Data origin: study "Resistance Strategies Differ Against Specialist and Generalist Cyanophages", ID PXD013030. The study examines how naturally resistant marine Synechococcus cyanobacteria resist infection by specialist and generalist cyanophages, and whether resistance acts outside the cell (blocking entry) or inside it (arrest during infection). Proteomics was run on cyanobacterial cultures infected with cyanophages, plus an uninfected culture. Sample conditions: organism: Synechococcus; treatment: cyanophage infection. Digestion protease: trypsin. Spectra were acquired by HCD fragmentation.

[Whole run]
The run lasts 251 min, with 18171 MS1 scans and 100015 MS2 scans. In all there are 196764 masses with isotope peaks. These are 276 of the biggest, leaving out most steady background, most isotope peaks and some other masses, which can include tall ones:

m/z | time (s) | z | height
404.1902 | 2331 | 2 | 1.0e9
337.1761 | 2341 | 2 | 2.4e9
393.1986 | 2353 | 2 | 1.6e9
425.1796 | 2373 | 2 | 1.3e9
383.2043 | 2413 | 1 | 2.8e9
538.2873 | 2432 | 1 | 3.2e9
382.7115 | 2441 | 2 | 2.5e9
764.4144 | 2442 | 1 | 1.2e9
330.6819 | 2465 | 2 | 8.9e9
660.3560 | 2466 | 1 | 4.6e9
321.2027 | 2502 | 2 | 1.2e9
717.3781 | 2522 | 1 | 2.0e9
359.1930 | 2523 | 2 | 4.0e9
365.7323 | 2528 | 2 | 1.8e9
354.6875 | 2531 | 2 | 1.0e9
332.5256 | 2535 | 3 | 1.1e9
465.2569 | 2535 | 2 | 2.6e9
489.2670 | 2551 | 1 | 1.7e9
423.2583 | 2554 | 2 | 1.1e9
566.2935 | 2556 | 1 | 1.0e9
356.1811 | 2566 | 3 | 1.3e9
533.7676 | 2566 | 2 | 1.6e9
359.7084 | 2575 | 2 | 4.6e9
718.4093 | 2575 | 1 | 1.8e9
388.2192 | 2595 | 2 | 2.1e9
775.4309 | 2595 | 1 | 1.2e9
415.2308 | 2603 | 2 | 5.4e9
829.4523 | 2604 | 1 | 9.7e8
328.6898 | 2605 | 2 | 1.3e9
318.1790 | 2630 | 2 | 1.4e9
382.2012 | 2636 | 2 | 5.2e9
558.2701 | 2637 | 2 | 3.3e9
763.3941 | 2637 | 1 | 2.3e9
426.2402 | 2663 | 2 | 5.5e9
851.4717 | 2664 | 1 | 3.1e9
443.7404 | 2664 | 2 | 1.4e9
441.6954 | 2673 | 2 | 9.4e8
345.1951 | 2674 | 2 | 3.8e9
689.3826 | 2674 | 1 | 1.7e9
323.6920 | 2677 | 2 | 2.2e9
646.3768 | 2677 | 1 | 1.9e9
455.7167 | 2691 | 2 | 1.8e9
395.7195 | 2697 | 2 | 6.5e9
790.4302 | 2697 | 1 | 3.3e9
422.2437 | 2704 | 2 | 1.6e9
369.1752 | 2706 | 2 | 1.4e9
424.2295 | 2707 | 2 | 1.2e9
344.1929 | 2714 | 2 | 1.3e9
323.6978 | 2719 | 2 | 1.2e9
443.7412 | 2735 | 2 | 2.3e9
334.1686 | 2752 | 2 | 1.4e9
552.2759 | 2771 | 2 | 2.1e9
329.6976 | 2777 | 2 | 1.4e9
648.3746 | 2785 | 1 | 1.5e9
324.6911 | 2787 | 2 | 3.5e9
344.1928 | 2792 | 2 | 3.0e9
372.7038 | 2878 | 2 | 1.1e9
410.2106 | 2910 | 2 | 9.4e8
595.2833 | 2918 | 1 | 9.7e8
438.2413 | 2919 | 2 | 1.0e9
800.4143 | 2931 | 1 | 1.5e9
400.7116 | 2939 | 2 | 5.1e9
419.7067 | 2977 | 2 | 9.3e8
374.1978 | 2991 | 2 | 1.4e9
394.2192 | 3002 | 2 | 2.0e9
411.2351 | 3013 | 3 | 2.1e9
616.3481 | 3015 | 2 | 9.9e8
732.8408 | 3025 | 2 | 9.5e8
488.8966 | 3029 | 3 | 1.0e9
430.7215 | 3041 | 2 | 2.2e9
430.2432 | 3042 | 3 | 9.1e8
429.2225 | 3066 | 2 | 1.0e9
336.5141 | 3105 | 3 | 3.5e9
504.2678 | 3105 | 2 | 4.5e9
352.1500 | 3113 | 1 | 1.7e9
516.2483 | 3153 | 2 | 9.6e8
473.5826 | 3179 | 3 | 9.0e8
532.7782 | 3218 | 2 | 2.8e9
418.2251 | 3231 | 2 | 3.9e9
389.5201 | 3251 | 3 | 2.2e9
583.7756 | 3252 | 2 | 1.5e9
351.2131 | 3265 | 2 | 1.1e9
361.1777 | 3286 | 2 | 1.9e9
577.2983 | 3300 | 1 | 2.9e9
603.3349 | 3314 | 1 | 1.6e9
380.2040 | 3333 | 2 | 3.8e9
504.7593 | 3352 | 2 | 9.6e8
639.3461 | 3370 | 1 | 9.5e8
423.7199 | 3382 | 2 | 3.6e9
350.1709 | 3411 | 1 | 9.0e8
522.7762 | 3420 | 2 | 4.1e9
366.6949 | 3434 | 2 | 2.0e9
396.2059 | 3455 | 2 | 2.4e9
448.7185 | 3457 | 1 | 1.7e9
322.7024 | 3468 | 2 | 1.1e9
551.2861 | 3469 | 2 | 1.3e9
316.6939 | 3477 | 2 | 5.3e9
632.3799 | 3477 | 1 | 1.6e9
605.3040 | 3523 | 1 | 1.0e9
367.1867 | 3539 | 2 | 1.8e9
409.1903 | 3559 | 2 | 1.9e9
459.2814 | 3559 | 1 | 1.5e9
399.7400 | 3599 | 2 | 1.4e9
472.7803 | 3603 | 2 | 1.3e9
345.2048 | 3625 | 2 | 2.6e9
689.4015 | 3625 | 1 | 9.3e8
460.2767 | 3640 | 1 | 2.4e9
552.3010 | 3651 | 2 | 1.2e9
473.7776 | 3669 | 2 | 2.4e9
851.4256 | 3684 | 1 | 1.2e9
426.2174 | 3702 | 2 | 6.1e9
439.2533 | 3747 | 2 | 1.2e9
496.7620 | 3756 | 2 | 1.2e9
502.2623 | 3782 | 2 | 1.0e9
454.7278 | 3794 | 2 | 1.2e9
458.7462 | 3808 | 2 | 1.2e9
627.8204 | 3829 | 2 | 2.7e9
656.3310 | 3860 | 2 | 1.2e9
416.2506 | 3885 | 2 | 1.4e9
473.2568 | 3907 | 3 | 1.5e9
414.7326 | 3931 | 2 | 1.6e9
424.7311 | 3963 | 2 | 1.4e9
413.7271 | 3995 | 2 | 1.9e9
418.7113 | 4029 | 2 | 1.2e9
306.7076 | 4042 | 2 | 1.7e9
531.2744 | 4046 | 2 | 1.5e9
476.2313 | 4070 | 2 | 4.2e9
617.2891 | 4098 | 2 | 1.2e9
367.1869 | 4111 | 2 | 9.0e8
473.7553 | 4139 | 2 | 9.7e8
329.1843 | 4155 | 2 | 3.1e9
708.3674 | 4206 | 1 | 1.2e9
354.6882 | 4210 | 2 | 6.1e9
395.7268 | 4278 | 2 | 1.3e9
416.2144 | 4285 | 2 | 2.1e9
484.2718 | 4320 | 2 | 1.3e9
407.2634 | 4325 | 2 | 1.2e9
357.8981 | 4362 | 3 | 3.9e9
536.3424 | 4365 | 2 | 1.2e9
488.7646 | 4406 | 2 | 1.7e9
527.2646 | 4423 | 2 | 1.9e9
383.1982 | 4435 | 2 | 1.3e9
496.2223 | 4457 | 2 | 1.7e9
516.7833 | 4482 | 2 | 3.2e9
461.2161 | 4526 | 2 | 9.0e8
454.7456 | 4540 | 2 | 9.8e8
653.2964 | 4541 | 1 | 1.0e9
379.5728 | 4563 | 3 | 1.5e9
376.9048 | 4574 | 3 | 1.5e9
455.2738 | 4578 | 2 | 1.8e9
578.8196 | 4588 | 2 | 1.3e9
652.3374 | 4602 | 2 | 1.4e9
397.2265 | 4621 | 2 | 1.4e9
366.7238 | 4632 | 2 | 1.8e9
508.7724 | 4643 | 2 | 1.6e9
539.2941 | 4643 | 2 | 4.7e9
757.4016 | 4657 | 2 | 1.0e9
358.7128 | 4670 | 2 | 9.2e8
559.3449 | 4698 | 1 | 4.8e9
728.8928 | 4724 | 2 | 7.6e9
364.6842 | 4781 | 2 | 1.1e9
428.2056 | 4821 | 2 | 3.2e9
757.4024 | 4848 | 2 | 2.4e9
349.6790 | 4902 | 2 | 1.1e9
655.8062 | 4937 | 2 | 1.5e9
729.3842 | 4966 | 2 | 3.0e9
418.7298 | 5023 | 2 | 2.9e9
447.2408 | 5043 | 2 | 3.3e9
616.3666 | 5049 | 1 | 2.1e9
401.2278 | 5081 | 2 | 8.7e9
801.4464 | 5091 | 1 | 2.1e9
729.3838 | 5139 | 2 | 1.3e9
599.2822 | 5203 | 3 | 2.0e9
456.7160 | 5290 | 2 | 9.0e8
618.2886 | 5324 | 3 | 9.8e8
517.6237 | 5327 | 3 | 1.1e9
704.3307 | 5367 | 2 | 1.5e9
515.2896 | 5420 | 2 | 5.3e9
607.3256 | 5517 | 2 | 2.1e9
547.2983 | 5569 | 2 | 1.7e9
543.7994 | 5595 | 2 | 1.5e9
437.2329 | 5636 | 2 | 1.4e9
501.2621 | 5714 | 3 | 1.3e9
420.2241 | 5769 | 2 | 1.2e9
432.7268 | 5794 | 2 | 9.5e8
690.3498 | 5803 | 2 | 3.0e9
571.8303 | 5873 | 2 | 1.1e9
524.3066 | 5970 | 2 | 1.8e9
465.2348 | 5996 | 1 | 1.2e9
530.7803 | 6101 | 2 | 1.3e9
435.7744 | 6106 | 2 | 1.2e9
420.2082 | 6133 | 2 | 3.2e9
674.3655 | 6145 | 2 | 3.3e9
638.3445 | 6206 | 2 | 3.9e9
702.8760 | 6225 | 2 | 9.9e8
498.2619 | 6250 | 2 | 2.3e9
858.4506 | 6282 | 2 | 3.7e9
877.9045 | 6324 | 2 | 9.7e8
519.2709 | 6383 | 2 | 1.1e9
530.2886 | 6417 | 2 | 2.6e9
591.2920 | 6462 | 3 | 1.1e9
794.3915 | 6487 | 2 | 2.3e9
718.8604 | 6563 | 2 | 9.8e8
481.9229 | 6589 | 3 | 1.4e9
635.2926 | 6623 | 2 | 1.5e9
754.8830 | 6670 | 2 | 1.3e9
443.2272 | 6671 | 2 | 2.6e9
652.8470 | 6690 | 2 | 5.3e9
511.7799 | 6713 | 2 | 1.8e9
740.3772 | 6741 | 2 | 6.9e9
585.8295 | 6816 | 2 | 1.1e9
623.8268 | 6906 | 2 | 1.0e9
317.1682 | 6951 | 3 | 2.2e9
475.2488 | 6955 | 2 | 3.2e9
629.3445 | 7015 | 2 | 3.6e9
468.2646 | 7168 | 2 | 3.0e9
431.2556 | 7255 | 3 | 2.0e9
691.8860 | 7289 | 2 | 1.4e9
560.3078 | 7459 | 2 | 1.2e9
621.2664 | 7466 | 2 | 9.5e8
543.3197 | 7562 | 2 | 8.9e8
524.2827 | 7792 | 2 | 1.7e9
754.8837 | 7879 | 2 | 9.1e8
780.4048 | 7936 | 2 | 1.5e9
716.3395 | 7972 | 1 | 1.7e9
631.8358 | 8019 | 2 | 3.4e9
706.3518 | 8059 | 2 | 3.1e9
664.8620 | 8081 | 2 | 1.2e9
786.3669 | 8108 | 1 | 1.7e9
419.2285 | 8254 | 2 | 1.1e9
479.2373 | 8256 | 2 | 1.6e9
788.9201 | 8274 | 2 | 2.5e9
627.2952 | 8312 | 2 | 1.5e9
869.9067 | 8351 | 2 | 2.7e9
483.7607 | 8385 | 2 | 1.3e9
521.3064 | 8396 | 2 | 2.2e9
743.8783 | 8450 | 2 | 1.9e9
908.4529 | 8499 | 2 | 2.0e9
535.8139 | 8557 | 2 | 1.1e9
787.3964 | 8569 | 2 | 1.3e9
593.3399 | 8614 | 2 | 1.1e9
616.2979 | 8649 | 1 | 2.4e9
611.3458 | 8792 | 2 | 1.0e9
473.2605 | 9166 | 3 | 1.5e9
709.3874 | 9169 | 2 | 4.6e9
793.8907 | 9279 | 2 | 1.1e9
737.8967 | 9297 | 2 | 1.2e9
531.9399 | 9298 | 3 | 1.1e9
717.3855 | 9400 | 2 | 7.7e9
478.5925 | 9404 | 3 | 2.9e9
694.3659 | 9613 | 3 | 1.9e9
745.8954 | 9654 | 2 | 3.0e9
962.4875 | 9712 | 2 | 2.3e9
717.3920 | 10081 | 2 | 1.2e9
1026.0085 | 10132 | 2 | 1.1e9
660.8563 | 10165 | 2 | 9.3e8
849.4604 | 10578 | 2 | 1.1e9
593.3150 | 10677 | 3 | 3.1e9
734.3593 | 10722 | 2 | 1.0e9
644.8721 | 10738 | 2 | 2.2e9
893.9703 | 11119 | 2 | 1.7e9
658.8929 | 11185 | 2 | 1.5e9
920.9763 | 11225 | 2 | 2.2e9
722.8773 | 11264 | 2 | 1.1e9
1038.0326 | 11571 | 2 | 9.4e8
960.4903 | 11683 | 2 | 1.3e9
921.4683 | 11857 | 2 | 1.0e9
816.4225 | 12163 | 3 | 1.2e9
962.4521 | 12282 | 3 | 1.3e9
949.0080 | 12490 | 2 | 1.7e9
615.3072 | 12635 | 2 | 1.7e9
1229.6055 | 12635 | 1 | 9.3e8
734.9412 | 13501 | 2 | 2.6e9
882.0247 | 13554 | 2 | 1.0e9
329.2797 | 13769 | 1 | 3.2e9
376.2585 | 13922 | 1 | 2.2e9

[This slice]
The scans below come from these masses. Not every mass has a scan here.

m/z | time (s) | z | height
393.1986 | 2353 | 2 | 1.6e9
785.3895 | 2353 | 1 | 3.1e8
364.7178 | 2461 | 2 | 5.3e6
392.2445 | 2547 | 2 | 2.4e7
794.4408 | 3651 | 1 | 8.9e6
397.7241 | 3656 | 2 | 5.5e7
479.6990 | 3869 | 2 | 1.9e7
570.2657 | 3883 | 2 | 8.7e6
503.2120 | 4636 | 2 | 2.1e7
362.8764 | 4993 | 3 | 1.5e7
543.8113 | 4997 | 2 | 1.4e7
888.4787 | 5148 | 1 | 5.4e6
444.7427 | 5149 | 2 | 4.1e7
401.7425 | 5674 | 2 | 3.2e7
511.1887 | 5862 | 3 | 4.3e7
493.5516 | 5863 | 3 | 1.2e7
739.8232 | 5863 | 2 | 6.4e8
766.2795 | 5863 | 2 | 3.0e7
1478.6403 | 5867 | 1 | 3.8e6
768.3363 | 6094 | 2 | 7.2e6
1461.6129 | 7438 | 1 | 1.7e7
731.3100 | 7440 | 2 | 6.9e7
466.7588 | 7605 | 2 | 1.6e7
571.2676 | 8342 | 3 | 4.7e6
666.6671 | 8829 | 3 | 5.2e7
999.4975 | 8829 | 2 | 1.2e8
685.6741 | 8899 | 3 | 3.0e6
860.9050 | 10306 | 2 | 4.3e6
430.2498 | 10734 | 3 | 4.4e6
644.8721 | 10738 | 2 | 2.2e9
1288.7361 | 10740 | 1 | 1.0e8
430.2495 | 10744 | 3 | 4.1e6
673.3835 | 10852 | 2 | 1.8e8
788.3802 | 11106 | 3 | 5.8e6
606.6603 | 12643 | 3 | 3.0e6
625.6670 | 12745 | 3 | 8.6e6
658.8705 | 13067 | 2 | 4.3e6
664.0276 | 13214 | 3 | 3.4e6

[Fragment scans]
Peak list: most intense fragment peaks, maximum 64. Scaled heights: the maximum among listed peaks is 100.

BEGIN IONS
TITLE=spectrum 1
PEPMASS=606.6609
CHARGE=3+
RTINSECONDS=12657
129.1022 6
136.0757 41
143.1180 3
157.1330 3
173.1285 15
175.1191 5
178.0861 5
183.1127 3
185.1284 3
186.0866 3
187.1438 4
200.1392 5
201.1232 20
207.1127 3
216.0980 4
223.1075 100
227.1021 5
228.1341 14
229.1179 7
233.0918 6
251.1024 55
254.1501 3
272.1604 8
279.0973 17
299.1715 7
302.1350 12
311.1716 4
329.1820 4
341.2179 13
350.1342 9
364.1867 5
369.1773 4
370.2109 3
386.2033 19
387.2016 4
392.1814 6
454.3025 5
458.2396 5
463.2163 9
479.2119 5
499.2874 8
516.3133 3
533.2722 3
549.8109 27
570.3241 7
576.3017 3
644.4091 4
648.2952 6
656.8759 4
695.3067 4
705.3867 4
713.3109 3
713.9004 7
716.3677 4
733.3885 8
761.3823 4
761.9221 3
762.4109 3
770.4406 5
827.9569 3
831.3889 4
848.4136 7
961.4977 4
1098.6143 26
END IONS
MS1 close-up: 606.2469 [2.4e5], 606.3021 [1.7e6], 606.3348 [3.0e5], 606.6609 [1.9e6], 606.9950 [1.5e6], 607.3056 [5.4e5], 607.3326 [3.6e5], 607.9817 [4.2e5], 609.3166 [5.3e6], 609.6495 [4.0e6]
Top hit: YDLNTLPDELKELVR
Estimated confidence: 99%
Other possibilities: none
Peak assignments:
- 251.10: a2
- 136.08: immonium Y
- 549.81: y9++
- 1098.61: y9
- 279.10: b2
- 499.29: y4-NH3
- 713.90: y12++
- 392.18: b3
- 364.19: a3
- 770.44: y13++
- 175.12: y1
- 329.18: internal LNT
- 705.39: y12-NH3++
- 656.88: y11++
- 311.17: internal LNT-H2O
- 644.41: y5
- 516.31: y4
- 761.92: y13-NH3++
- 827.96: y14++

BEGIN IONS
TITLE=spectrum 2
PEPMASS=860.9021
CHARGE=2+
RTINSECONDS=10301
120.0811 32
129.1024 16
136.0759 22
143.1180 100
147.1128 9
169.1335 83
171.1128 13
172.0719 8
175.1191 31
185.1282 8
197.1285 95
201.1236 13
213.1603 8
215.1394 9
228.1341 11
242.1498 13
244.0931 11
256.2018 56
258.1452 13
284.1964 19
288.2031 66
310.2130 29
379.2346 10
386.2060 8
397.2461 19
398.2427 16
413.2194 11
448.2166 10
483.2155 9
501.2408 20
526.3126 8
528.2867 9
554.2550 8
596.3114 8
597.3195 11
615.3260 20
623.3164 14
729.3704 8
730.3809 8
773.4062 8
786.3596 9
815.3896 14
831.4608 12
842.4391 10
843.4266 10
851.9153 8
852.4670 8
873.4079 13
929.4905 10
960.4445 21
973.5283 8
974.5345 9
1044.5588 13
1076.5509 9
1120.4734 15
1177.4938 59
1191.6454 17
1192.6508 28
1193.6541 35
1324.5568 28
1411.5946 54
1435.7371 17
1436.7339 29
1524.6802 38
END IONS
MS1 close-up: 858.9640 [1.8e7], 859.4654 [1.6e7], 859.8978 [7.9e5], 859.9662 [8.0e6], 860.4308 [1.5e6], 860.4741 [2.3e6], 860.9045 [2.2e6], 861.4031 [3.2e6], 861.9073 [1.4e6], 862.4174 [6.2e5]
Top hit: PVLSFGC[Carbamidomethyl]SSYGYDLR
Estimated confidence: 99%
Other possibilities: none
Peak assignments:
- 197.13: b2
- 169.13: a2
- 288.20: y2
- 1177.49: y10
- 1411.59: y12
- 1524.68: y13
- 120.08: immonium F
- 175.12: y1
- 310.21: b3
- 1324.56: y11
- 136.08: immonium Y
- 960.44: y8
- 397.25: b4
- 1120.47: y9
- 623.32: y5
- 873.41: y7
- 201.12: internal LS
- 379.23: b4-H2O
- 386.21: y3-NH3
- 213.16: internal VL

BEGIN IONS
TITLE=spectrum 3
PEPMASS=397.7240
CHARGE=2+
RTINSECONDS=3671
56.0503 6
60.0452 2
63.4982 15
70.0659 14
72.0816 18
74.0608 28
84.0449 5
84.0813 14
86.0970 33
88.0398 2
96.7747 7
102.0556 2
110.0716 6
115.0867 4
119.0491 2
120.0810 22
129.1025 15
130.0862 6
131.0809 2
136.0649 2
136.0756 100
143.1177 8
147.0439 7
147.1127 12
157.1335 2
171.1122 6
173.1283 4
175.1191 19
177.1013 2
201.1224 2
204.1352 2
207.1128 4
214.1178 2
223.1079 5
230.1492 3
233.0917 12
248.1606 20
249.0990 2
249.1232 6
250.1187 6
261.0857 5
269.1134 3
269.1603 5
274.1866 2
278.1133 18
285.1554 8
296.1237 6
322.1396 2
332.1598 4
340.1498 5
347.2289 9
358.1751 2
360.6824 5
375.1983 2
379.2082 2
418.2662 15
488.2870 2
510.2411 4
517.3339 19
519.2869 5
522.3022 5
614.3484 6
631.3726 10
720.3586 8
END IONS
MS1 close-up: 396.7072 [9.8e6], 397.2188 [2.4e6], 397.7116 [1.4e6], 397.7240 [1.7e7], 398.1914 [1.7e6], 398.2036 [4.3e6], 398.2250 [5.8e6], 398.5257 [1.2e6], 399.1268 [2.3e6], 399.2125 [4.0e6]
Top hit: YNVAVTK
Estimated confidence: 99%
Other possibilities: none
Peak assignments:
- 136.08: immonium Y
- 74.06: immonium T
- 248.16: y2
- 517.33: y5
- 278.11: b2
- 72.08: immonium V
- 418.27: y4
- 129.10: y1-H2O
- 84.08: immonium K-NH3
- 147.11: y1
- 631.37: y6
- 347.23: y3
- 143.12: internal VA-CO
- 285.16: internal NVA
- 171.11: internal VA
- 614.35: y6-NH3
- 130.09: y1-NH3
- 250.12: a2
- 261.09: b2-NH3
- 230.15: y2-H2O
- 201.12: y4-NH3++
- 214.12: internal NV

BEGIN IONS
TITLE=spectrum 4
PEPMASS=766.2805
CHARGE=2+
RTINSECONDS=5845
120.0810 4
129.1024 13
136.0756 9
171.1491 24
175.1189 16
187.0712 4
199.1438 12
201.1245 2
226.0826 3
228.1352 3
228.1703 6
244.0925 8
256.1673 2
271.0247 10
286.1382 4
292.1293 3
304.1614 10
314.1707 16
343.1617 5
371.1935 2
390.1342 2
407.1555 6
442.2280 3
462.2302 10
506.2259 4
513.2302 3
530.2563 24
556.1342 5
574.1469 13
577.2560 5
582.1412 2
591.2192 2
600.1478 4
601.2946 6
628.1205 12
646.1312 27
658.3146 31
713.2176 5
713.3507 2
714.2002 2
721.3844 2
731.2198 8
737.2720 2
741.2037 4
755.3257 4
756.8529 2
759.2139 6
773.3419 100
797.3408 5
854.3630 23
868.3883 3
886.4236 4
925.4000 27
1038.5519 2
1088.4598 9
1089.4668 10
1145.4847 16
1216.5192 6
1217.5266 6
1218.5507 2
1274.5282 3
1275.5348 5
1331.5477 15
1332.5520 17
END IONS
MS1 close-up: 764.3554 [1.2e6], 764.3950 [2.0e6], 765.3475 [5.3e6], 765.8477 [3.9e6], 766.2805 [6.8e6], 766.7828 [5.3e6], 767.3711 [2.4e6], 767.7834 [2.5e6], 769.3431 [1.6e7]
Top hit: QDYADIDGAPEER plus an iron(III) ion in place of three protons (+52.911 Da), site not determined
Estimated confidence: 90%
Other possibilities: none
Peak assignments:
- 773.34: y7
- 658.31: y6
- 646.13: b5
- 530.26: y4
- 175.12: y1
- 628.12: b5-H2O
- 304.16: y2
- 136.08: immonium Y
- 244.09: b2
- 731.22: a6
- 407.16: b3
- 601.29: y5
- 759.21: b6
- 741.20: b6-H2O
- 286.14: internal IDG
- 755.33: y7-H2O
- 886.42: y8
- 513.23: y4-NH3
- 226.08: b2-H2O

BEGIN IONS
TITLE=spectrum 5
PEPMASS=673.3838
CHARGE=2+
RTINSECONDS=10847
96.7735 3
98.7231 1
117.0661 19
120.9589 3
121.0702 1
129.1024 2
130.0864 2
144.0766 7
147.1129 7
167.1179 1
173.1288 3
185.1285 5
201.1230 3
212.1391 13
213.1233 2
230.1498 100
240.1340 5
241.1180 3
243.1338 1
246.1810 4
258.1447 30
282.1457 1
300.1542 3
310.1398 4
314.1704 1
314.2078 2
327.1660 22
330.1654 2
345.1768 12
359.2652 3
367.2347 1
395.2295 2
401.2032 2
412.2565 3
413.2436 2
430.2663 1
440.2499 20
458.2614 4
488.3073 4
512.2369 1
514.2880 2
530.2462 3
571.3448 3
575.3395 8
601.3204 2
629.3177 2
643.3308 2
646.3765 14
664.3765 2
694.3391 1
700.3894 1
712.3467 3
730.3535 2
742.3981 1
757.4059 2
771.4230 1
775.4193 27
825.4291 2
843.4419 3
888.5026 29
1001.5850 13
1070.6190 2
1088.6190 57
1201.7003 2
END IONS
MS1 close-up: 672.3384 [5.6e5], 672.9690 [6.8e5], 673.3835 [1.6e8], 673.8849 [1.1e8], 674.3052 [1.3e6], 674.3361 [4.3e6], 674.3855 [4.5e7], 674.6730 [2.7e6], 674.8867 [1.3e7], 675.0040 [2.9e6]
Top hit: [Carbamidomethyl]-SLSLLEASELVK
Estimated confidence: 70%
Other possibilities: none
Peak assignments:
- 230.15: a2
- 1088.62: y10
- 258.14: b2
- 888.50: y8
- 775.42: y7
- 327.17: b3-H2O
- 440.25: b4-H2O
- 117.07: a1
- 646.38: y6
- 1001.59: y9
- 345.18: b3
- 575.34: y5
- 147.11: y1
- 240.13: b2-H2O
- 458.26: b4
- 246.18: y2
- 488.31: y4
- 359.27: y3
- 201.12: internal LS
- 571.34: b5
- 173.13: internal LS-CO
- 757.41: y7-H2O
- 130.09: y1-NH3
- 664.38: p-H2O++
- 401.20: internal LEAS
- 314.21: internal LSL
- 129.10: y1-H2O
- 330.17: internal SEL
- 1201.70: y11
- 700.39: b6
- 314.17: internal LEA
- 771.42: b7
- 430.27: a4
- 243.13: internal LE

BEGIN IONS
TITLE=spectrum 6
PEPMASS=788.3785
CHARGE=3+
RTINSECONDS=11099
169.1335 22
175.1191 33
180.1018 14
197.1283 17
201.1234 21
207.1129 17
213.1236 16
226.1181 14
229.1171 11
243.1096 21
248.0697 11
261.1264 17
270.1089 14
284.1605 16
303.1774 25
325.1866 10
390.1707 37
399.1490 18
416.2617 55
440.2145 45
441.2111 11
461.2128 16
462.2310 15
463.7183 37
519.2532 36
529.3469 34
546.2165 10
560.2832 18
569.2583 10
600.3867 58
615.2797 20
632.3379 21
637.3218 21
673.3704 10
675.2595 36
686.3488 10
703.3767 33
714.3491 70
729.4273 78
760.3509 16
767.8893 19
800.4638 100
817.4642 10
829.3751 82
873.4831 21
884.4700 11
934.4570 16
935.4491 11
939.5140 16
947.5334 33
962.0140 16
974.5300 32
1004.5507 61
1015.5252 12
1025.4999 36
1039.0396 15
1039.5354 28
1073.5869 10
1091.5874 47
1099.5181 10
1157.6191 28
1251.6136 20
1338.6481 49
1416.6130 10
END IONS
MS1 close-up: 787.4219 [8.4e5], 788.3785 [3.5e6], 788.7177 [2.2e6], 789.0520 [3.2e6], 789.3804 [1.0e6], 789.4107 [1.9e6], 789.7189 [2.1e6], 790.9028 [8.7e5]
Top hit: LM[Oxidation]EPQVDPVSC[Carbamidomethyl]SGFAEAIIQR
Estimated confidence: 90%
Other possibilities: none
Peak assignments:
- 800.46: y7
- 829.38: b7
- 729.43: y6
- 714.35: b6
- 1004.55: y9
- 600.39: y5
- 416.26: y3
- 1338.65: y12
- 1091.59: y10
- 440.21: internal PQVD
- 390.17: b3
- 1025.50: b9
- 529.35: y4
- 175.12: y1
- 947.53: y8
- 303.18: y2
- 1251.61: y11
- 615.28: b5
- 767.89: y14++
- 261.13: b2
- 197.13: b2-CH4SO
- 284.16: internal PVS
- 226.12: internal PQ
- 248.07: internal SC[Carbamidomethyl]
- 1073.59: y10-H2O
- 325.19: internal PQV
- 1416.61: b13

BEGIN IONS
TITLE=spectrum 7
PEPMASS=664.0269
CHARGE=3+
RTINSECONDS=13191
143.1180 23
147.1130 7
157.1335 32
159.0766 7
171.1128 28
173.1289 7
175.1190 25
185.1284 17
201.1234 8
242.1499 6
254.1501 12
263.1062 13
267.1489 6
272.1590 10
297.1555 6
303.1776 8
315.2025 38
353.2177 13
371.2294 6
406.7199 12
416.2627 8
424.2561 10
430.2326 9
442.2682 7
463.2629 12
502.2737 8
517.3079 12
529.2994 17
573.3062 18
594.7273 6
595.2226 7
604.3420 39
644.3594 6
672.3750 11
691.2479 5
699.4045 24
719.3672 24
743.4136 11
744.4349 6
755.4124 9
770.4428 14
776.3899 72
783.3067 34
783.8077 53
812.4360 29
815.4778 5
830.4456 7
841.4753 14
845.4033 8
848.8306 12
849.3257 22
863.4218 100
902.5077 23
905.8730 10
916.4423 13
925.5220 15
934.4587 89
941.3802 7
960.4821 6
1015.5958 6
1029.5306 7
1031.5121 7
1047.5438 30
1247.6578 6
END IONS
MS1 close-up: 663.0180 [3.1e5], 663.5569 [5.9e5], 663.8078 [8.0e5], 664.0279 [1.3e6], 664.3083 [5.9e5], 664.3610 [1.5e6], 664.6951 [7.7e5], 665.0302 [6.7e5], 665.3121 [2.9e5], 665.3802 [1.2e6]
Top hit: VAMSLAVASLLASGDSTLQR
Estimated confidence: 99%
Other possibilities: none
Peak assignments:
- 863.42: y8
- 934.46: y9
- 776.39: y7
- 604.34: y5
- 157.13: internal LA-CO
- 1047.54: y10
- 812.44: b9-H2O
- 171.11: b2
- 175.12: y1
- 719.37: y6
- 143.12: a2
- 573.31: b6
- 185.13: internal LA
- 925.52: b10-H2O
- 916.44: y9-H2O
- 254.15: internal SLA-H2O
- 517.31: y4
- 743.41: b8
- 672.38: b7
- 272.16: internal SLA
- 430.23: internal STLQ
- 201.12: internal SL
- 845.40: y8-H2O
- 303.18: y2
- 416.26: y3
- 502.27: b5
- 159.08: internal AS
- 1029.53: y10-H2O
- 173.13: internal SL-CO
- 830.45: b9
- 1247.66: y12
- 371.23: internal SLAV
- 242.15: internal LQ

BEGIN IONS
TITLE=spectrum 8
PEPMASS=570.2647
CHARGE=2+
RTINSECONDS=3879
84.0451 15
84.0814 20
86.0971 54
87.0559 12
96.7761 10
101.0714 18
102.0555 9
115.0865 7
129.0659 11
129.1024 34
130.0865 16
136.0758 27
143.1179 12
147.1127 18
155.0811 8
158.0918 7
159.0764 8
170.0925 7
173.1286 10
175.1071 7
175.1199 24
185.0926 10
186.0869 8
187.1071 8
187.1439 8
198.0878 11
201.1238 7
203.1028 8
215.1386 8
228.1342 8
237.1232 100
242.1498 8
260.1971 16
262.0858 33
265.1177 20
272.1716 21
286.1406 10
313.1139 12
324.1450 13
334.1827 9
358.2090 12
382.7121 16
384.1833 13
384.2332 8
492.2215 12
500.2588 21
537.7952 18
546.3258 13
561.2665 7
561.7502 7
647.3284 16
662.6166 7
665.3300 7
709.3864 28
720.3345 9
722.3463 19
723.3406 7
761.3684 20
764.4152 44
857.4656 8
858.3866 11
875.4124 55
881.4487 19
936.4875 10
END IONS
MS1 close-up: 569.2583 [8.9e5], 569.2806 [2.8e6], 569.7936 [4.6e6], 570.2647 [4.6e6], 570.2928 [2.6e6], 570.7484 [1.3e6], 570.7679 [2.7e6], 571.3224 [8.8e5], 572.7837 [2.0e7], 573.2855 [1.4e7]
Top hit: TYNNFNNPR
Estimated confidence: 99%
Other possibilities: none
Peak assignments:
- 237.12: a2
- 875.41: y7
- 136.08: immonium Y
- 175.12: y1
- 500.26: y4
- 272.17: y2
- 761.37: y6
- 265.12: b2
- 647.33: y5
- 87.06: immonium N
- 858.39: y7-NH3
- 561.75: p-NH3++
- 561.27: p-H2O++
- 158.09: y1-NH3

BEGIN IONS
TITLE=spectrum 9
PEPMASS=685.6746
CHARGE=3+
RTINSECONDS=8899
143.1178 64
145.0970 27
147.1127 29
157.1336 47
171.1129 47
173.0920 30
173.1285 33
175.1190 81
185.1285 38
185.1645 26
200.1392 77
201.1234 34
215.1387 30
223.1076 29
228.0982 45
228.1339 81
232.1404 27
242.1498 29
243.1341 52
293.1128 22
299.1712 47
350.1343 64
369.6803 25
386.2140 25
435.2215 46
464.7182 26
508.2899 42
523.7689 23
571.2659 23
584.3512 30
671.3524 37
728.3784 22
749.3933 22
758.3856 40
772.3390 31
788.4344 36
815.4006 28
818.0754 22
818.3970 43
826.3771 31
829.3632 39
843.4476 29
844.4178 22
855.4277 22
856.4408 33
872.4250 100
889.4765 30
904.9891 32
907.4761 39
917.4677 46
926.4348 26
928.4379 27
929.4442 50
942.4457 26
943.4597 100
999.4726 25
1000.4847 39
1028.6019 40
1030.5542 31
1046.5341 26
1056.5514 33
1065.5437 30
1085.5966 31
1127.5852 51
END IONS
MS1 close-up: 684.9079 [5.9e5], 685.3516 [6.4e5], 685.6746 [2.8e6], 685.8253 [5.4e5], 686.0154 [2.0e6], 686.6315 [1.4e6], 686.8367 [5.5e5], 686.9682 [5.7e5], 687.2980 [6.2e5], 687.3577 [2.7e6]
Top hit: [Carbamidomethyl]-AVAQGQC[Carbamidomethyl]GVALANSYYLGR
Estimated confidence: 50%
Other possibilities: none
Peak assignments:
- 943.46: y8
- 872.43: y7
- 228.13: b2
- 175.12: y1
- 200.14: a2
- 1127.59: y10
- 299.17: b3
- 508.29: y4
- 758.39: y6
- 829.36: b8
- 671.35: y5
- 1056.55: y9
- 772.34: b7
- 232.14: y2
- 928.44: b9
- 926.43: y8-NH3
- 999.47: b10

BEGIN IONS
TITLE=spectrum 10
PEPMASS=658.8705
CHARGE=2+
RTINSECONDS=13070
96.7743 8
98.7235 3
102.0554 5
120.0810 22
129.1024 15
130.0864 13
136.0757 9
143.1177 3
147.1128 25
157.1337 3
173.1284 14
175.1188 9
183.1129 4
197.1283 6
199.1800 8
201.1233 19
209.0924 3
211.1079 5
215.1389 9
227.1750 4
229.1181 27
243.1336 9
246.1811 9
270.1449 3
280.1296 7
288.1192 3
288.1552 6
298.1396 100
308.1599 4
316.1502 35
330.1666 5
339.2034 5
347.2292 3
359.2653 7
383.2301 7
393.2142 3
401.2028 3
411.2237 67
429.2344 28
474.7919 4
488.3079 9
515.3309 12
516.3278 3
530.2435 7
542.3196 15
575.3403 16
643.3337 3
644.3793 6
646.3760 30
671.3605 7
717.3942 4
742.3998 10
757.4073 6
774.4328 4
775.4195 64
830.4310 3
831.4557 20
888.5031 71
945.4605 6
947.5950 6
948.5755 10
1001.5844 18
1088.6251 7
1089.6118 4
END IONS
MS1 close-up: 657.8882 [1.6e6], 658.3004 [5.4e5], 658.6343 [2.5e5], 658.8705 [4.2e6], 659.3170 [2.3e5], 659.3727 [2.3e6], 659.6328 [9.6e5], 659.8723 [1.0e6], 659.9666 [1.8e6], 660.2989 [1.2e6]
Top hit: [Formyl]-SLSLLEASELVK
Estimated confidence: 75%
Other possibilities: S[Formyl]LSLLEASELVK (15%)
The peaks do not settle the modification site.
Peak assignments for the first candidate:
- 298.14: b3-H2O
- 888.50: y8
- 411.22: b4-H2O
- 775.42: y7
- 316.15: b3
- 646.38: y6
- 429.23: b4
- 229.12: b2
- 147.11: y1
- 201.12: a2
- 1001.58: y9
- 575.34: y5
- 129.10: y1-H2O
- 542.32: b5
- 130.09: y1-NH3
- 742.40: b7
- 215.14: internal LE-CO
- 246.18: y2
- 243.13: internal LE
- 488.31: y4
- 199.18: internal LL-CO
- 359.27: y3
- 671.36: b6
- 1088.63: y10
- 288.16: a3
- 757.41: y7-H2O
- 330.17: internal SEL
- 102.06: immonium E
- 211.11: b2-H2O
- 227.18: internal LL
- 401.20: internal LEAS
- 288.12: internal EAS

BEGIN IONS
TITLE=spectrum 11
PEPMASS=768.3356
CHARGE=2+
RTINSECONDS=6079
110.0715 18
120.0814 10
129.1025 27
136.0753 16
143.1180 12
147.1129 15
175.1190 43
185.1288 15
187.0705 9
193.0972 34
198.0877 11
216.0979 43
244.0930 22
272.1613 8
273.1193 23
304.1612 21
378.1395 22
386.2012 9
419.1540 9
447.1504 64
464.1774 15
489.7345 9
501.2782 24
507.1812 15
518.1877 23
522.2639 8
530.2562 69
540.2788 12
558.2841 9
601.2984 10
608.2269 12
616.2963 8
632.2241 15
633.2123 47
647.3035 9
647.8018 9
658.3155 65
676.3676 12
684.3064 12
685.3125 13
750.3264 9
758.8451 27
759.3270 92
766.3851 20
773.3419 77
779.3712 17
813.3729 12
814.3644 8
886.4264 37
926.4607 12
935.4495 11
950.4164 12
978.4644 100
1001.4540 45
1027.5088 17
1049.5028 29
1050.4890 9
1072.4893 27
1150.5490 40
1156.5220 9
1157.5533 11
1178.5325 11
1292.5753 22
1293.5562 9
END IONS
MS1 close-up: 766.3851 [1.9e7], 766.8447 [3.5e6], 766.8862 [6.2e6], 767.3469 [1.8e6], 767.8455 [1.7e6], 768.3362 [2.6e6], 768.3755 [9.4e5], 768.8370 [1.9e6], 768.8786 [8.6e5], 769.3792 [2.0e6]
Top hit: no reliable match

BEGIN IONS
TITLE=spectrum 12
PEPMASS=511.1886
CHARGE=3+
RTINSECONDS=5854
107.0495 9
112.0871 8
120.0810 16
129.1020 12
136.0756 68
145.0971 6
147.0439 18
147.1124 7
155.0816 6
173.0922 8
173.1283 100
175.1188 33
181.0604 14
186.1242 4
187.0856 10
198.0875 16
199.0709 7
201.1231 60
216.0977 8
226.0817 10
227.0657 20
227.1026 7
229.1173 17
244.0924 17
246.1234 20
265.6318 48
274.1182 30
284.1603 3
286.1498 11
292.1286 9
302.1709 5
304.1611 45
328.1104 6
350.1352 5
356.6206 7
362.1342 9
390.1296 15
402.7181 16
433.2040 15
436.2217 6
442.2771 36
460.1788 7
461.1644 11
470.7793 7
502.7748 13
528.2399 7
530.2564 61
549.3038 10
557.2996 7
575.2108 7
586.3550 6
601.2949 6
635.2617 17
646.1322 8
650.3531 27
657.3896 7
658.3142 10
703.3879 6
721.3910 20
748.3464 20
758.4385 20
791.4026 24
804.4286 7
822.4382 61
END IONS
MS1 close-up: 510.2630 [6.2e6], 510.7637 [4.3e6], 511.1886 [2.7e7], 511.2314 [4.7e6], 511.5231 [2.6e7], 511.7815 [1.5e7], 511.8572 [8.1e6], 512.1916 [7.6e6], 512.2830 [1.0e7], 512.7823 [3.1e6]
Same neutral mass as scan 4, in a different charge state and at about the same time. Shared peaks include that scan's b2, b5, y1, y2, y4, y5 and y6.
Top hit: QDYADIDGAPEER plus an iron(III) ion in place of three protons (+52.911 Da), site not determined
Estimated confidence: 90%
Other possibilities: none
Peak assignments:
- 136.08: immonium Y
- 530.26: y4
- 265.63: y4++
- 304.16: y2
- 175.12: y1
- 227.07: b2-NH3
- 244.09: b2
- 390.13: b3-NH3
- 433.20: y3
- 286.15: y2-H2O
- 461.16: b4-NH3
- 658.31: y6
- 226.08: b2-H2O
- 216.10: a2
- 112.09: immonium R-NH3
- 646.13: b5
- 460.18: b4-H2O
- 601.29: y5
- 350.14: internal DYA

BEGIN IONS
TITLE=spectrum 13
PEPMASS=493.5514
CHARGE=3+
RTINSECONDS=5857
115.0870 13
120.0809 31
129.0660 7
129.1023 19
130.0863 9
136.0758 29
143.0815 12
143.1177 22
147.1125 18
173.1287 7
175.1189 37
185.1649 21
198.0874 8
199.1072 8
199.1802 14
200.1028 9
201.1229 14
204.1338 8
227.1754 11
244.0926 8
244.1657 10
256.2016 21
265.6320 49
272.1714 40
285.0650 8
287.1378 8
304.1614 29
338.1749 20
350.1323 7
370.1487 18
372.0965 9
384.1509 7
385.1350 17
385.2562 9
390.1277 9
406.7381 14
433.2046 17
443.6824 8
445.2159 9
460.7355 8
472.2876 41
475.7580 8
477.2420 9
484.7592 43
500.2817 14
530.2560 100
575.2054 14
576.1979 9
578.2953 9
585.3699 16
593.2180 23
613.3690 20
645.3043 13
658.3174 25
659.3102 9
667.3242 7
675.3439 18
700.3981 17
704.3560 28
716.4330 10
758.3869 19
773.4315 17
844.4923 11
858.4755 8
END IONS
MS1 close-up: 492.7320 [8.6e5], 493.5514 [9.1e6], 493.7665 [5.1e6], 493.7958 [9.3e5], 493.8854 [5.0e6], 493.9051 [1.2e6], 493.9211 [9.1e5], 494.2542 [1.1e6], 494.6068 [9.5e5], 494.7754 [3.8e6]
Compared with scan 12, the neutral mass is about 52.91 Da lighter. Shared peaks include that scan's b2, y1, y2, y3, y4, y4++ and y6. Shifted by that mass: scan 12's b5 to 593.22.
Top hit: QDYADIDGAPEER
Estimated confidence: 99%
Other possibilities: none
Peak assignments:
- 530.26: y4
- 265.63: y4++
- 175.12: y1
- 304.16: y2
- 136.08: immonium Y
- 658.32: y6
- 593.22: b5
- 433.20: y3
- 575.21: b5-H2O
- 576.20: b5-NH3
- 390.13: b3-NH3
- 244.09: b2
- 287.14: y2-NH3
- 350.13: internal DYA

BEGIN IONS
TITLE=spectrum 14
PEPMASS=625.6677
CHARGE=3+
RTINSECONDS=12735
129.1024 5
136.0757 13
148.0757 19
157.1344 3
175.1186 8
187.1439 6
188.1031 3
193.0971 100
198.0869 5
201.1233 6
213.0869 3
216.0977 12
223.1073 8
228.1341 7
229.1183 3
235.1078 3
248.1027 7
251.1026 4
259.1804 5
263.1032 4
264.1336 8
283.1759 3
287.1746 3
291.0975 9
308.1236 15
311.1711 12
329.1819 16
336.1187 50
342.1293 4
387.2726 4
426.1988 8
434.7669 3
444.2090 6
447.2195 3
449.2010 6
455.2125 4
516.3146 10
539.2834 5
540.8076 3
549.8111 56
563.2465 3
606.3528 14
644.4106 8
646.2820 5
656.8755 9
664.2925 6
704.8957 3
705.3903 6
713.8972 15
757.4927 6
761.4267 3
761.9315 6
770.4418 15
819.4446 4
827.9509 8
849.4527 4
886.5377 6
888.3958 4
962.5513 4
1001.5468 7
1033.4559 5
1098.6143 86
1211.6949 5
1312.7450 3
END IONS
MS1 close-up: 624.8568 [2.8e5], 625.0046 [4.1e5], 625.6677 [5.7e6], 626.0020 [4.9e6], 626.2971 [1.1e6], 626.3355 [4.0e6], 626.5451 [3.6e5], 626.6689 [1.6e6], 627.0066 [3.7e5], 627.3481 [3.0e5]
Compared with scan 1, the neutral mass is about 57.02 Da heavier. Shared peaks include scan 1's y4, y5, y9, y9++, y11++, y12++, y13++ and y14++. Moved by the same mass: that scan's b2 to 336.12, b3 to 449.20.
Top hit: [Carbamidomethyl]-YDLNTLPDELKELVR
Estimated confidence: 85%
Other possibilities: none
Peak assignments:
- 193.10: a1
- 1098.61: y9
- 549.81: y9++
- 336.12: b2
- 329.18: internal LNT
- 770.44: y13++
- 308.12: a2
- 713.90: y12++
- 606.35: y10++
- 136.08: immonium Y
- 311.17: internal LNT-H2O
- 216.10: internal NT
- 516.31: y4
- 656.88: y11++
- 827.95: y14++
- 644.41: y5
- 175.12: y1
- 228.13: internal LN
- 444.21: internal DLNT
- 757.49: y6
- 705.39: y12-NH3++
- 761.93: y13-NH3++
- 449.20: b3
- 664.29: b5
- 886.54: y7
- 201.12: internal DL-CO
- 198.09: internal NT-H2O
- 1211.69: y10
- 646.28: b5-H2O
- 387.27: y3
- 342.13: internal PDE
- 819.44: y14-NH3++
- 455.21: internal LPDE
- 229.12: internal DL
- 434.77: y7-H2O++
- 213.09: internal PD
- 1312.75: y11
- 563.25: b4
- 704.90: y12-H2O++
- 761.43: y13-H2O++
- 540.81: y9-H2O++
- 188.10: internal NT-CO

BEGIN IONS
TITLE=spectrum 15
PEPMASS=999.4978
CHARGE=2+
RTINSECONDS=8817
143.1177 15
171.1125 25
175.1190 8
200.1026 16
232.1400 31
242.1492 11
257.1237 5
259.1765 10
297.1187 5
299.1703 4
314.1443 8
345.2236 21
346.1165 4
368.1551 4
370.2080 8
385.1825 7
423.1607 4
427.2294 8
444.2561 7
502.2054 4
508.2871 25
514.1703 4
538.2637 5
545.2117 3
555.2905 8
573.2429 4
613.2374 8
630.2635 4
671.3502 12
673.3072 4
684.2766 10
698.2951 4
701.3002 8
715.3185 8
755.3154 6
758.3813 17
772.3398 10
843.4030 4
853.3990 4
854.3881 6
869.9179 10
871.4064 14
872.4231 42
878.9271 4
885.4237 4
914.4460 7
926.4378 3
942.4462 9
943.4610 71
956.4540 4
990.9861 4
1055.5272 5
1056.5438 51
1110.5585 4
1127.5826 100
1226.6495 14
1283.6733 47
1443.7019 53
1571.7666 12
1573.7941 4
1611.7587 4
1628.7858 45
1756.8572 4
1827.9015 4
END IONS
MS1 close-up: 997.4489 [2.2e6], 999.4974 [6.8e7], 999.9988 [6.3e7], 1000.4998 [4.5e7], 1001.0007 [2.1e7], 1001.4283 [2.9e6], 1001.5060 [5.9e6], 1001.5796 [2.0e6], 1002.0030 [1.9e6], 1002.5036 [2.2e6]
Top hit: AVAQGQC[Carbamidomethyl]GVALANSYYLGR
Estimated confidence: 99%
Other possibilities: none
Peak assignments:
- 1127.58: y10
- 943.46: y8
- 1443.70: y13
- 1056.54: y9
- 1283.67: y12
- 1628.79: y15
- 872.42: y7
- 232.14: y2
- 508.29: y4
- 171.11: b2
- 345.22: y3
- 758.38: y6
- 200.10: internal AQ
- 143.12: a2
- 871.41: b9
- 1226.65: y11
- 671.35: y5
- 1571.77: y14
- 242.15: b3
- 772.34: b8
- 869.92: y16-H2O++
- 942.45: b10
- 555.29: b6
- 370.21: b4
- 314.14: internal QGQ
- 715.32: b7
- 427.23: b5
- 175.12: y1
- 385.18: internal AQGQ
- 914.45: y17++
- 854.39: b9-NH3
- 755.32: b8-NH3
- 257.12: internal AQG
- 538.26: b6-NH3
- 1055.53: b11
- 878.93: y16++
- 853.40: b9-H2O
- 990.99: p-NH3++
- 299.17: internal VAQ
- 698.30: b7-NH3
- 346.12: internal GQC[Carbamidomethyl]
- 1611.76: y15-NH3
- 1110.56: y10-NH3
- 926.44: y8-NH3

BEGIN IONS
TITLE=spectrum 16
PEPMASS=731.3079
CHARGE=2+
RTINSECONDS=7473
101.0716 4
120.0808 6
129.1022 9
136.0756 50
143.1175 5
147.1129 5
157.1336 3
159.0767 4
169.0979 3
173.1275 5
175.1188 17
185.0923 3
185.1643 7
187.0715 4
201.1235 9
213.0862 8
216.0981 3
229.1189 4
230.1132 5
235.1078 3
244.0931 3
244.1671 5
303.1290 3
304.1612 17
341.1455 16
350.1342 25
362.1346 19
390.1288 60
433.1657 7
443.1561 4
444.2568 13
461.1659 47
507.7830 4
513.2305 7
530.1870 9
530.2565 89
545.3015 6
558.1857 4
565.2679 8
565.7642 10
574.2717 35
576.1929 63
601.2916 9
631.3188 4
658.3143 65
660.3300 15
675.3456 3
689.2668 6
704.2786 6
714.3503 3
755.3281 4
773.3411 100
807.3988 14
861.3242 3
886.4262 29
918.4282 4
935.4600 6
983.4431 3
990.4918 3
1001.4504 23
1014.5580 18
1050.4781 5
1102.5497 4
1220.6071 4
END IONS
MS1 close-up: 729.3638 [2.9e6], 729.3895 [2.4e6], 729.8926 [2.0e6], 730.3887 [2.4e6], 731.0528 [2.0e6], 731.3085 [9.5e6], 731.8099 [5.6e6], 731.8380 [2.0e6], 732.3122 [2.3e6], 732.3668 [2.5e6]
Compared with scan 13, this peptide measures about 17.03 Da lighter. Shared peaks include scan 13's y1, y2, y4 and y6. Shifted by that mass: scan 13's b5 to 576.19.
Top hit: [Gln->pyro-Glu]-QDYADIDGAPEER
Estimated confidence: 99%
Other possibilities: none
Peak assignments:
- 773.34: y7
- 530.26: y4
- 658.31: y6
- 576.19: b5
- 390.13: b3
- 136.08: immonium Y
- 461.17: b4
- 886.43: y8
- 350.13: internal DYA
- 1001.45: y9
- 362.13: a3
- 304.16: y2
- 175.12: y1
- 341.15: internal DGAP
- 601.29: y5
- 201.12: internal DI-CO
- 513.23: y4-NH3
- 755.33: y7-H2O
- 229.12: internal DI
- 558.19: b5-H2O
- 159.08: internal AD-CO
- 101.07: immonium Q
- 443.16: b4-H2O
- 187.07: internal AD
- 861.32: b8
- 169.10: internal AP
- 244.09: internal DGA
- 235.11: internal YA
- 983.44: y9-H2O

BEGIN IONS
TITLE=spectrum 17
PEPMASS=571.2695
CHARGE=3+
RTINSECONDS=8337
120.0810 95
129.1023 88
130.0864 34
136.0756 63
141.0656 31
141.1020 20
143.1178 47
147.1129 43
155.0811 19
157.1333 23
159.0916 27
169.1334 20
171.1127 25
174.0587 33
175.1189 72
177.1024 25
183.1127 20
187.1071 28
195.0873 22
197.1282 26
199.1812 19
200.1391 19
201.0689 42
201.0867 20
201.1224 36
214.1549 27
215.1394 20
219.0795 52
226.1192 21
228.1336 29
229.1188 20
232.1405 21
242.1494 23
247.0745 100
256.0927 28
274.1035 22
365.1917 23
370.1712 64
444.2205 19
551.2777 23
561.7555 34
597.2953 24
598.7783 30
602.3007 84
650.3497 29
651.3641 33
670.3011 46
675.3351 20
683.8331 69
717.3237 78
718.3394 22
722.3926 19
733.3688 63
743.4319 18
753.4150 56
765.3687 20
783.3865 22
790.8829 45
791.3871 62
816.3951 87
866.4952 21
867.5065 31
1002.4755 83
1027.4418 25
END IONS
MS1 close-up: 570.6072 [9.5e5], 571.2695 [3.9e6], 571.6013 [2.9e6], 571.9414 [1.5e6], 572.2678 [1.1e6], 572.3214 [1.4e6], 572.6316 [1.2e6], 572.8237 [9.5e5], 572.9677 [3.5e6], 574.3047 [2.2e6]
Top hit: MDVGLGHWVDGGQQGR
Estimated confidence: 99%
Other possibilities: none
Peak assignments:
- 247.07: b2
- 816.40: y8
- 602.30: y6
- 1002.48: y9
- 717.32: y7
- 175.12: y1
- 683.83: y13++
- 733.37: y14++
- 791.39: y15++ 13C
- 219.08: a2
- 790.88: y15++
- 561.76: y10-NH3++
- 598.78: y11++
- 228.13: internal GLG
- 159.09: immonium W
- 365.19: internal GLGH
- 232.14: y2

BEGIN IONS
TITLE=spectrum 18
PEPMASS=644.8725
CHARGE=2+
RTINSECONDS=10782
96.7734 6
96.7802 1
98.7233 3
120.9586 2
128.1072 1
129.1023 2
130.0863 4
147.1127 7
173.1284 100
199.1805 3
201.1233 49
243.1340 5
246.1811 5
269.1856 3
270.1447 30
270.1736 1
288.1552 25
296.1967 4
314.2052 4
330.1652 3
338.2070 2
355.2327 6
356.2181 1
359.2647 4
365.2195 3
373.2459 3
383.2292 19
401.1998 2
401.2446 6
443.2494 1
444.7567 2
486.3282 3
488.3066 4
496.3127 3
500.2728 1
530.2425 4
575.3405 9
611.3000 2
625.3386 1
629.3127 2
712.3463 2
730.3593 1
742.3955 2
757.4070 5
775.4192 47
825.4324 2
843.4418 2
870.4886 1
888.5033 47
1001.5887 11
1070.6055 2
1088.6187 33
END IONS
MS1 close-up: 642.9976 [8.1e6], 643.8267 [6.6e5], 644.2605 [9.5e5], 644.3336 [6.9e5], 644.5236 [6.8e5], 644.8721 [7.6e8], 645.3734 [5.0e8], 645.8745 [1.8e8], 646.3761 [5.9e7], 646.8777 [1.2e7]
Top hit: SLSLLEASELVK
Estimated confidence: 99%
Other possibilities: none
Peak assignments:
- 173.13: a2
- 201.12: b2
- 888.50: y8
- 775.42: y7
- 1088.62: y10
- 270.14: b3-H2O
- 288.16: b3
- 383.23: b4-H2O
- 1001.59: y9
- 575.34: y5
- 147.11: y1
- 757.41: y7-H2O
- 246.18: y2
- 243.13: internal LE
- 488.31: y4
- 314.21: internal LSL
- 359.26: y3
- 130.09: y1-NH3
- 296.20: internal LSL-H2O
- 330.17: internal SEL
- 496.31: b5-H2O
- 129.10: y1-H2O
- 444.76: y8++
- 401.20: internal LEAS
- 338.21: internal LLE-H2O
- 1070.61: y10-H2O
- 443.25: internal SLLE
- 356.22: internal LLE
- 870.49: y8-H2O

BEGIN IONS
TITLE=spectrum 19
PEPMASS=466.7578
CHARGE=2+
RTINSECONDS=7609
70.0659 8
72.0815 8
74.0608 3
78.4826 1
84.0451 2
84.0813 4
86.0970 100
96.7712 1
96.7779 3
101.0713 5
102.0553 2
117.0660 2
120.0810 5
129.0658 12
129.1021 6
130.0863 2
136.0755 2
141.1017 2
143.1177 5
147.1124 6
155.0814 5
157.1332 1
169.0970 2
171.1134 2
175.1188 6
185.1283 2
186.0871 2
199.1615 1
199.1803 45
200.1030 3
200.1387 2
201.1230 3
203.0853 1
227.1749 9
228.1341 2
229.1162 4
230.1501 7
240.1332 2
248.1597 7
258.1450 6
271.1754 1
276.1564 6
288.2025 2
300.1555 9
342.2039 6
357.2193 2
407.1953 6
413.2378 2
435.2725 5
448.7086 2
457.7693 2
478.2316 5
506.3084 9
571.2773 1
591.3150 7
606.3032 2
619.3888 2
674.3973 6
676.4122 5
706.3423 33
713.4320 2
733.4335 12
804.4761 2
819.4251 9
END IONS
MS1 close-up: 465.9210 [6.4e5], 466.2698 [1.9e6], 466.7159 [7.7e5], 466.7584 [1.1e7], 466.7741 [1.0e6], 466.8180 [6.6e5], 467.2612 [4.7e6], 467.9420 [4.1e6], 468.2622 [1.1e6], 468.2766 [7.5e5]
Top hit: LLDLAMEK
Estimated confidence: 99%
Other possibilities: none
Peak assignments:
- 86.10: immonium L/I
- 199.18: a2
- 706.34: y6
- 227.17: b2
- 300.16: internal DLA
- 819.43: y7
- 591.32: y5
- 147.11: y1
- 407.20: y3
- 258.15: y2-H2O
- 129.10: y1-H2O
- 276.16: y2
- 342.20: b3
- 478.23: y4
- 84.08: immonium K-NH3
- 229.12: internal LD
- 201.12: internal LD-CO
- 84.05: immonium E-H2O
- 130.09: y1-NH3
- 102.06: immonium E
- 185.13: internal LA
- 413.24: internal LDLA
- 203.09: internal AM
- 157.13: internal LA-CO
Likely interfering peptide: AGAGGLAFIR [z=2] - b2 129.07, y1 175.12, b3 200.10, y2 288.20, y3 435.27, y4 506.31, y5 619.39, y6 676.41, y7 733.43, y8 804.48

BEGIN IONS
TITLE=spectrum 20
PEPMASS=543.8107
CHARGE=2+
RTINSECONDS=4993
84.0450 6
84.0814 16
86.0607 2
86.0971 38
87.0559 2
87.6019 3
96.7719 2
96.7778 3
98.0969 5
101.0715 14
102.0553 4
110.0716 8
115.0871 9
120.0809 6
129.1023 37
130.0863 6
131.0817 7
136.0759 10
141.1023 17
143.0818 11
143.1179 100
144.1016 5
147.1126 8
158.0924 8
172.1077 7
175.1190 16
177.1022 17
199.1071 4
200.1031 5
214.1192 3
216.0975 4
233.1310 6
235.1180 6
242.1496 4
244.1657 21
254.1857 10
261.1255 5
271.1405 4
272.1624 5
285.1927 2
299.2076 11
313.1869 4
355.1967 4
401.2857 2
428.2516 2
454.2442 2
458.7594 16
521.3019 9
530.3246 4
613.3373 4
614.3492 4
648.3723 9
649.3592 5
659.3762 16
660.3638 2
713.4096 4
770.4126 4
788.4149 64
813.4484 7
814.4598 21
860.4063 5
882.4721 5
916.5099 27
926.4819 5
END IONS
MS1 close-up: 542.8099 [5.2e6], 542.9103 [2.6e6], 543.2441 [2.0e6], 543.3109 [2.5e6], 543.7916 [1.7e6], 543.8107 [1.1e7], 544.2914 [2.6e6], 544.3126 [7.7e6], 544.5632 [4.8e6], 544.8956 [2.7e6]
Top hit: [Carbamidomethyl]-IKEEELLR
Estimated confidence: 85%
Other possibilities: none
Peak assignments:
- 143.12: a1
- 788.41: y6
- 86.10: immonium L/I
- 916.51: y7
- 175.12: y1
- 659.38: y5
- 84.08: immonium K-NH3
- 458.76: y7++
- 299.21: b2
- 158.09: y1-NH3
- 84.05: immonium E-H2O
- 102.06: immonium E
- 770.41: y6-H2O
- 530.32: y4
- 428.25: b3
- 401.29: y3

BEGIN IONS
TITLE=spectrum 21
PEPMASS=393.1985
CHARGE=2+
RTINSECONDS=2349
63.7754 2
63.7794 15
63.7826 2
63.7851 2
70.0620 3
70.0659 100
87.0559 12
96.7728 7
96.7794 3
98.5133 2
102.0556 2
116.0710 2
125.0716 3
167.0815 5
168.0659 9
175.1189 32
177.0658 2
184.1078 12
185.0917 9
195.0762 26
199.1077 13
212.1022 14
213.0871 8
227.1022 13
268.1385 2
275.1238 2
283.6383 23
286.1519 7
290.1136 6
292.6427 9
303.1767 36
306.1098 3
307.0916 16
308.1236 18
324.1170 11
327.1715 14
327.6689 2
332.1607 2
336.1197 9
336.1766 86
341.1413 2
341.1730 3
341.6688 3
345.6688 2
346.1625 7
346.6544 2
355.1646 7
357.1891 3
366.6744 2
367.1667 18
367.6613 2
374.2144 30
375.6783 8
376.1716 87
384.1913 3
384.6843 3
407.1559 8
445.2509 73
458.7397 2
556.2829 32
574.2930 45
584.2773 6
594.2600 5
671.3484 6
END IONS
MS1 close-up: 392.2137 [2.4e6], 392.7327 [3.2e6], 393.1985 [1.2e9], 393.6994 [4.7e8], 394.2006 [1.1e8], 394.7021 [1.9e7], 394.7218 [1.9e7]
Top hit: NPEAAQR
Estimated confidence: 99%
Other possibilities: none
Peak assignments:
- 70.07: immonium P
- 336.18: y6++
- 445.25: y4
- 574.29: y5
- 303.18: y2
- 175.12: y1
- 556.28: y5-H2O
- 374.21: y3
- 195.08: b2-NH3
- 212.10: b2
- 327.17: y6-H2O++
- 199.11: internal PE-CO
- 227.10: internal PE
- 184.11: a2
- 87.06: a1
- 324.12: b3-NH3
- 286.15: y2-NH3
- 671.35: y6
- 357.19: y3-NH3
- 384.68: p-NH3++
- 384.19: p-H2O++
- 102.06: immonium E
- 341.14: b3

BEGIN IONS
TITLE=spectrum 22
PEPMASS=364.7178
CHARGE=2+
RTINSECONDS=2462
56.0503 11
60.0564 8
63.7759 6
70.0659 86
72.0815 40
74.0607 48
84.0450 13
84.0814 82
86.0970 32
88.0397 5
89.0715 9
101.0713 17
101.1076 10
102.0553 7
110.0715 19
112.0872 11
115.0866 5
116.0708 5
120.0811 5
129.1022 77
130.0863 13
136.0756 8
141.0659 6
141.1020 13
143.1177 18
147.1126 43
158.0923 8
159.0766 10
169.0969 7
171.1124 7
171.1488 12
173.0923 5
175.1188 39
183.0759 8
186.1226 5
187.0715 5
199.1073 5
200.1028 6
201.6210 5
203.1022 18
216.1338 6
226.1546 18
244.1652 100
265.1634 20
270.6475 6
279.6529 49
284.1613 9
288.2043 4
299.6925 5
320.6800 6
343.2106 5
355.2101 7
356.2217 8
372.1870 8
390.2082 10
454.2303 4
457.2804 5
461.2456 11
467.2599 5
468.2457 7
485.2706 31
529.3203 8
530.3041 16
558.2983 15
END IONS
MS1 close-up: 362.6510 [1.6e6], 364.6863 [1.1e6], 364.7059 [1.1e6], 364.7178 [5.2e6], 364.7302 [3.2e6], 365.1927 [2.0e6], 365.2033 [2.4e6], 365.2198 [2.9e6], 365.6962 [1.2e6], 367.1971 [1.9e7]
Top hit: KGALDPK
Estimated confidence: 85%
Other possibilities: none
Peak assignments:
- 244.17: y2
- 70.07: immonium P
- 84.08: immonium K-NH3
- 129.10: y1-H2O
- 147.11: y1
- 86.10: immonium L/I
- 485.27: b5
- 226.15: y2-H2O
- 130.09: y1-NH3
- 101.11: a1
- 169.10: b2-NH3
- 468.25: b5-NH3
- 467.26: b5-H2O
- 88.04: immonium D
- 457.28: a5
- 186.12: b2

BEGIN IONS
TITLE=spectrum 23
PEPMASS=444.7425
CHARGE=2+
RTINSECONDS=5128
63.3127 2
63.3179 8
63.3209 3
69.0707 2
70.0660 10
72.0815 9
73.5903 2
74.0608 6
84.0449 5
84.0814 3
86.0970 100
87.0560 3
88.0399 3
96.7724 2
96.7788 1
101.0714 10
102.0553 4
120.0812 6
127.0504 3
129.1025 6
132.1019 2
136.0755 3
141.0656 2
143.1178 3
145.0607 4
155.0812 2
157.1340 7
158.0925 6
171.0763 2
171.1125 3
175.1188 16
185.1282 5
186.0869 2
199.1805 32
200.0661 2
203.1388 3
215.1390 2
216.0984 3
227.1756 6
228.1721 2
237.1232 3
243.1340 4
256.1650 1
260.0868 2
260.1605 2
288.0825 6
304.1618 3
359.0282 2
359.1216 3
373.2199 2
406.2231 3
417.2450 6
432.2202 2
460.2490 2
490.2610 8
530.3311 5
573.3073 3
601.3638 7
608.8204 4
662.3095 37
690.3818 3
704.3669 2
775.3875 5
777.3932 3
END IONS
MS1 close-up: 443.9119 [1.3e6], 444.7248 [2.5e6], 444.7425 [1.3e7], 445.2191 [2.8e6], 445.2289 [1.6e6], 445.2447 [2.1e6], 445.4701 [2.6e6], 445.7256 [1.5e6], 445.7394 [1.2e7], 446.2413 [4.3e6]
Top hit: IIGDLSDR
Estimated confidence: 90%
Other possibilities: none
Peak assignments:
- 86.10: immonium L/I
- 662.31: y6
- 199.18: a2
- 175.12: y1
- 490.26: y4
- 158.09: y1-NH3
- 227.18: b2
- 775.39: y7
- 143.12: internal IG-CO
- 88.04: immonium D
- 237.12: y4-NH3++
- 171.11: internal IG

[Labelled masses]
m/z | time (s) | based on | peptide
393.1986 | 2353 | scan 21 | NPEAAQR
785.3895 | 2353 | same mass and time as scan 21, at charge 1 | NPEAAQR
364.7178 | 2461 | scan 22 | KGALDPK
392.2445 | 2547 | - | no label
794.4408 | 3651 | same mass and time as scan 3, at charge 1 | YNVAVTK
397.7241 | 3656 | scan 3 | YNVAVTK
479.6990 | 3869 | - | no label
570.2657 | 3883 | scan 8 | TYNNFNNPR
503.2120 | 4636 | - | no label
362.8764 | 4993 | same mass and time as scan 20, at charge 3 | [Carbamidomethyl]-IKEEELLR
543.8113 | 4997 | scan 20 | [Carbamidomethyl]-IKEEELLR
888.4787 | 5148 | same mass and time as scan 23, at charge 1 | IIGDLSDR
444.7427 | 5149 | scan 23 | IIGDLSDR
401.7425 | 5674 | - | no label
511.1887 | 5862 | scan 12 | QDYADIDGAPEER plus an iron(III) ion in place of three protons (+52.911 Da), site not determined
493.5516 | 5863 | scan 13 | QDYADIDGAPEER
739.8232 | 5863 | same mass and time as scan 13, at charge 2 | QDYADIDGAPEER
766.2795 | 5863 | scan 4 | QDYADIDGAPEER with an iron(III) ion in place of three protons (+52.911 Da) (unlocalised)
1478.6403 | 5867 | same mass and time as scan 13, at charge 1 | QDYADIDGAPEER
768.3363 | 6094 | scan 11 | no label
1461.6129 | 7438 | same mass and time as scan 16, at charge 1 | [Gln->pyro-Glu]-QDYADIDGAPEER
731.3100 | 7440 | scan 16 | [Gln->pyro-Glu]-QDYADIDGAPEER
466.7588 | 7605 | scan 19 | LLDLAMEK
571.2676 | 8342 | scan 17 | MDVGLGHWVDGGQQGR
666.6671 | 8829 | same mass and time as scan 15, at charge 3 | AVAQGQC[Carbamidomethyl]GVALANSYYLGR
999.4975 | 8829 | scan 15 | AVAQGQC[Carbamidomethyl]GVALANSYYLGR
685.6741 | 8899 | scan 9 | [Carbamidomethyl]-AVAQGQC[Carbamidomethyl]GVALANSYYLGR (uncertain)
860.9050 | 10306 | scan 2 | PVLSFGC[Carbamidomethyl]SSYGYDLR
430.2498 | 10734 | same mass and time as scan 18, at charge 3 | SLSLLEASELVK
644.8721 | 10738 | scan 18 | SLSLLEASELVK
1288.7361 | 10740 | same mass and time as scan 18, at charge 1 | SLSLLEASELVK
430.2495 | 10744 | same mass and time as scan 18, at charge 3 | SLSLLEASELVK
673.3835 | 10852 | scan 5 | [Carbamidomethyl]-SLSLLEASELVK (uncertain)
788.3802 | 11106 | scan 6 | LM[Oxidation]EPQVDPVSC[Carbamidomethyl]SGFAEAIIQR
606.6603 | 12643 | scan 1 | YDLNTLPDELKELVR
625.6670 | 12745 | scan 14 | [Carbamidomethyl]-YDLNTLPDELKELVR
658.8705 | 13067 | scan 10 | [Formyl]-SLSLLEASELVK (site uncertain)
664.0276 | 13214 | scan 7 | VAMSLAVASLLASGDSTLQR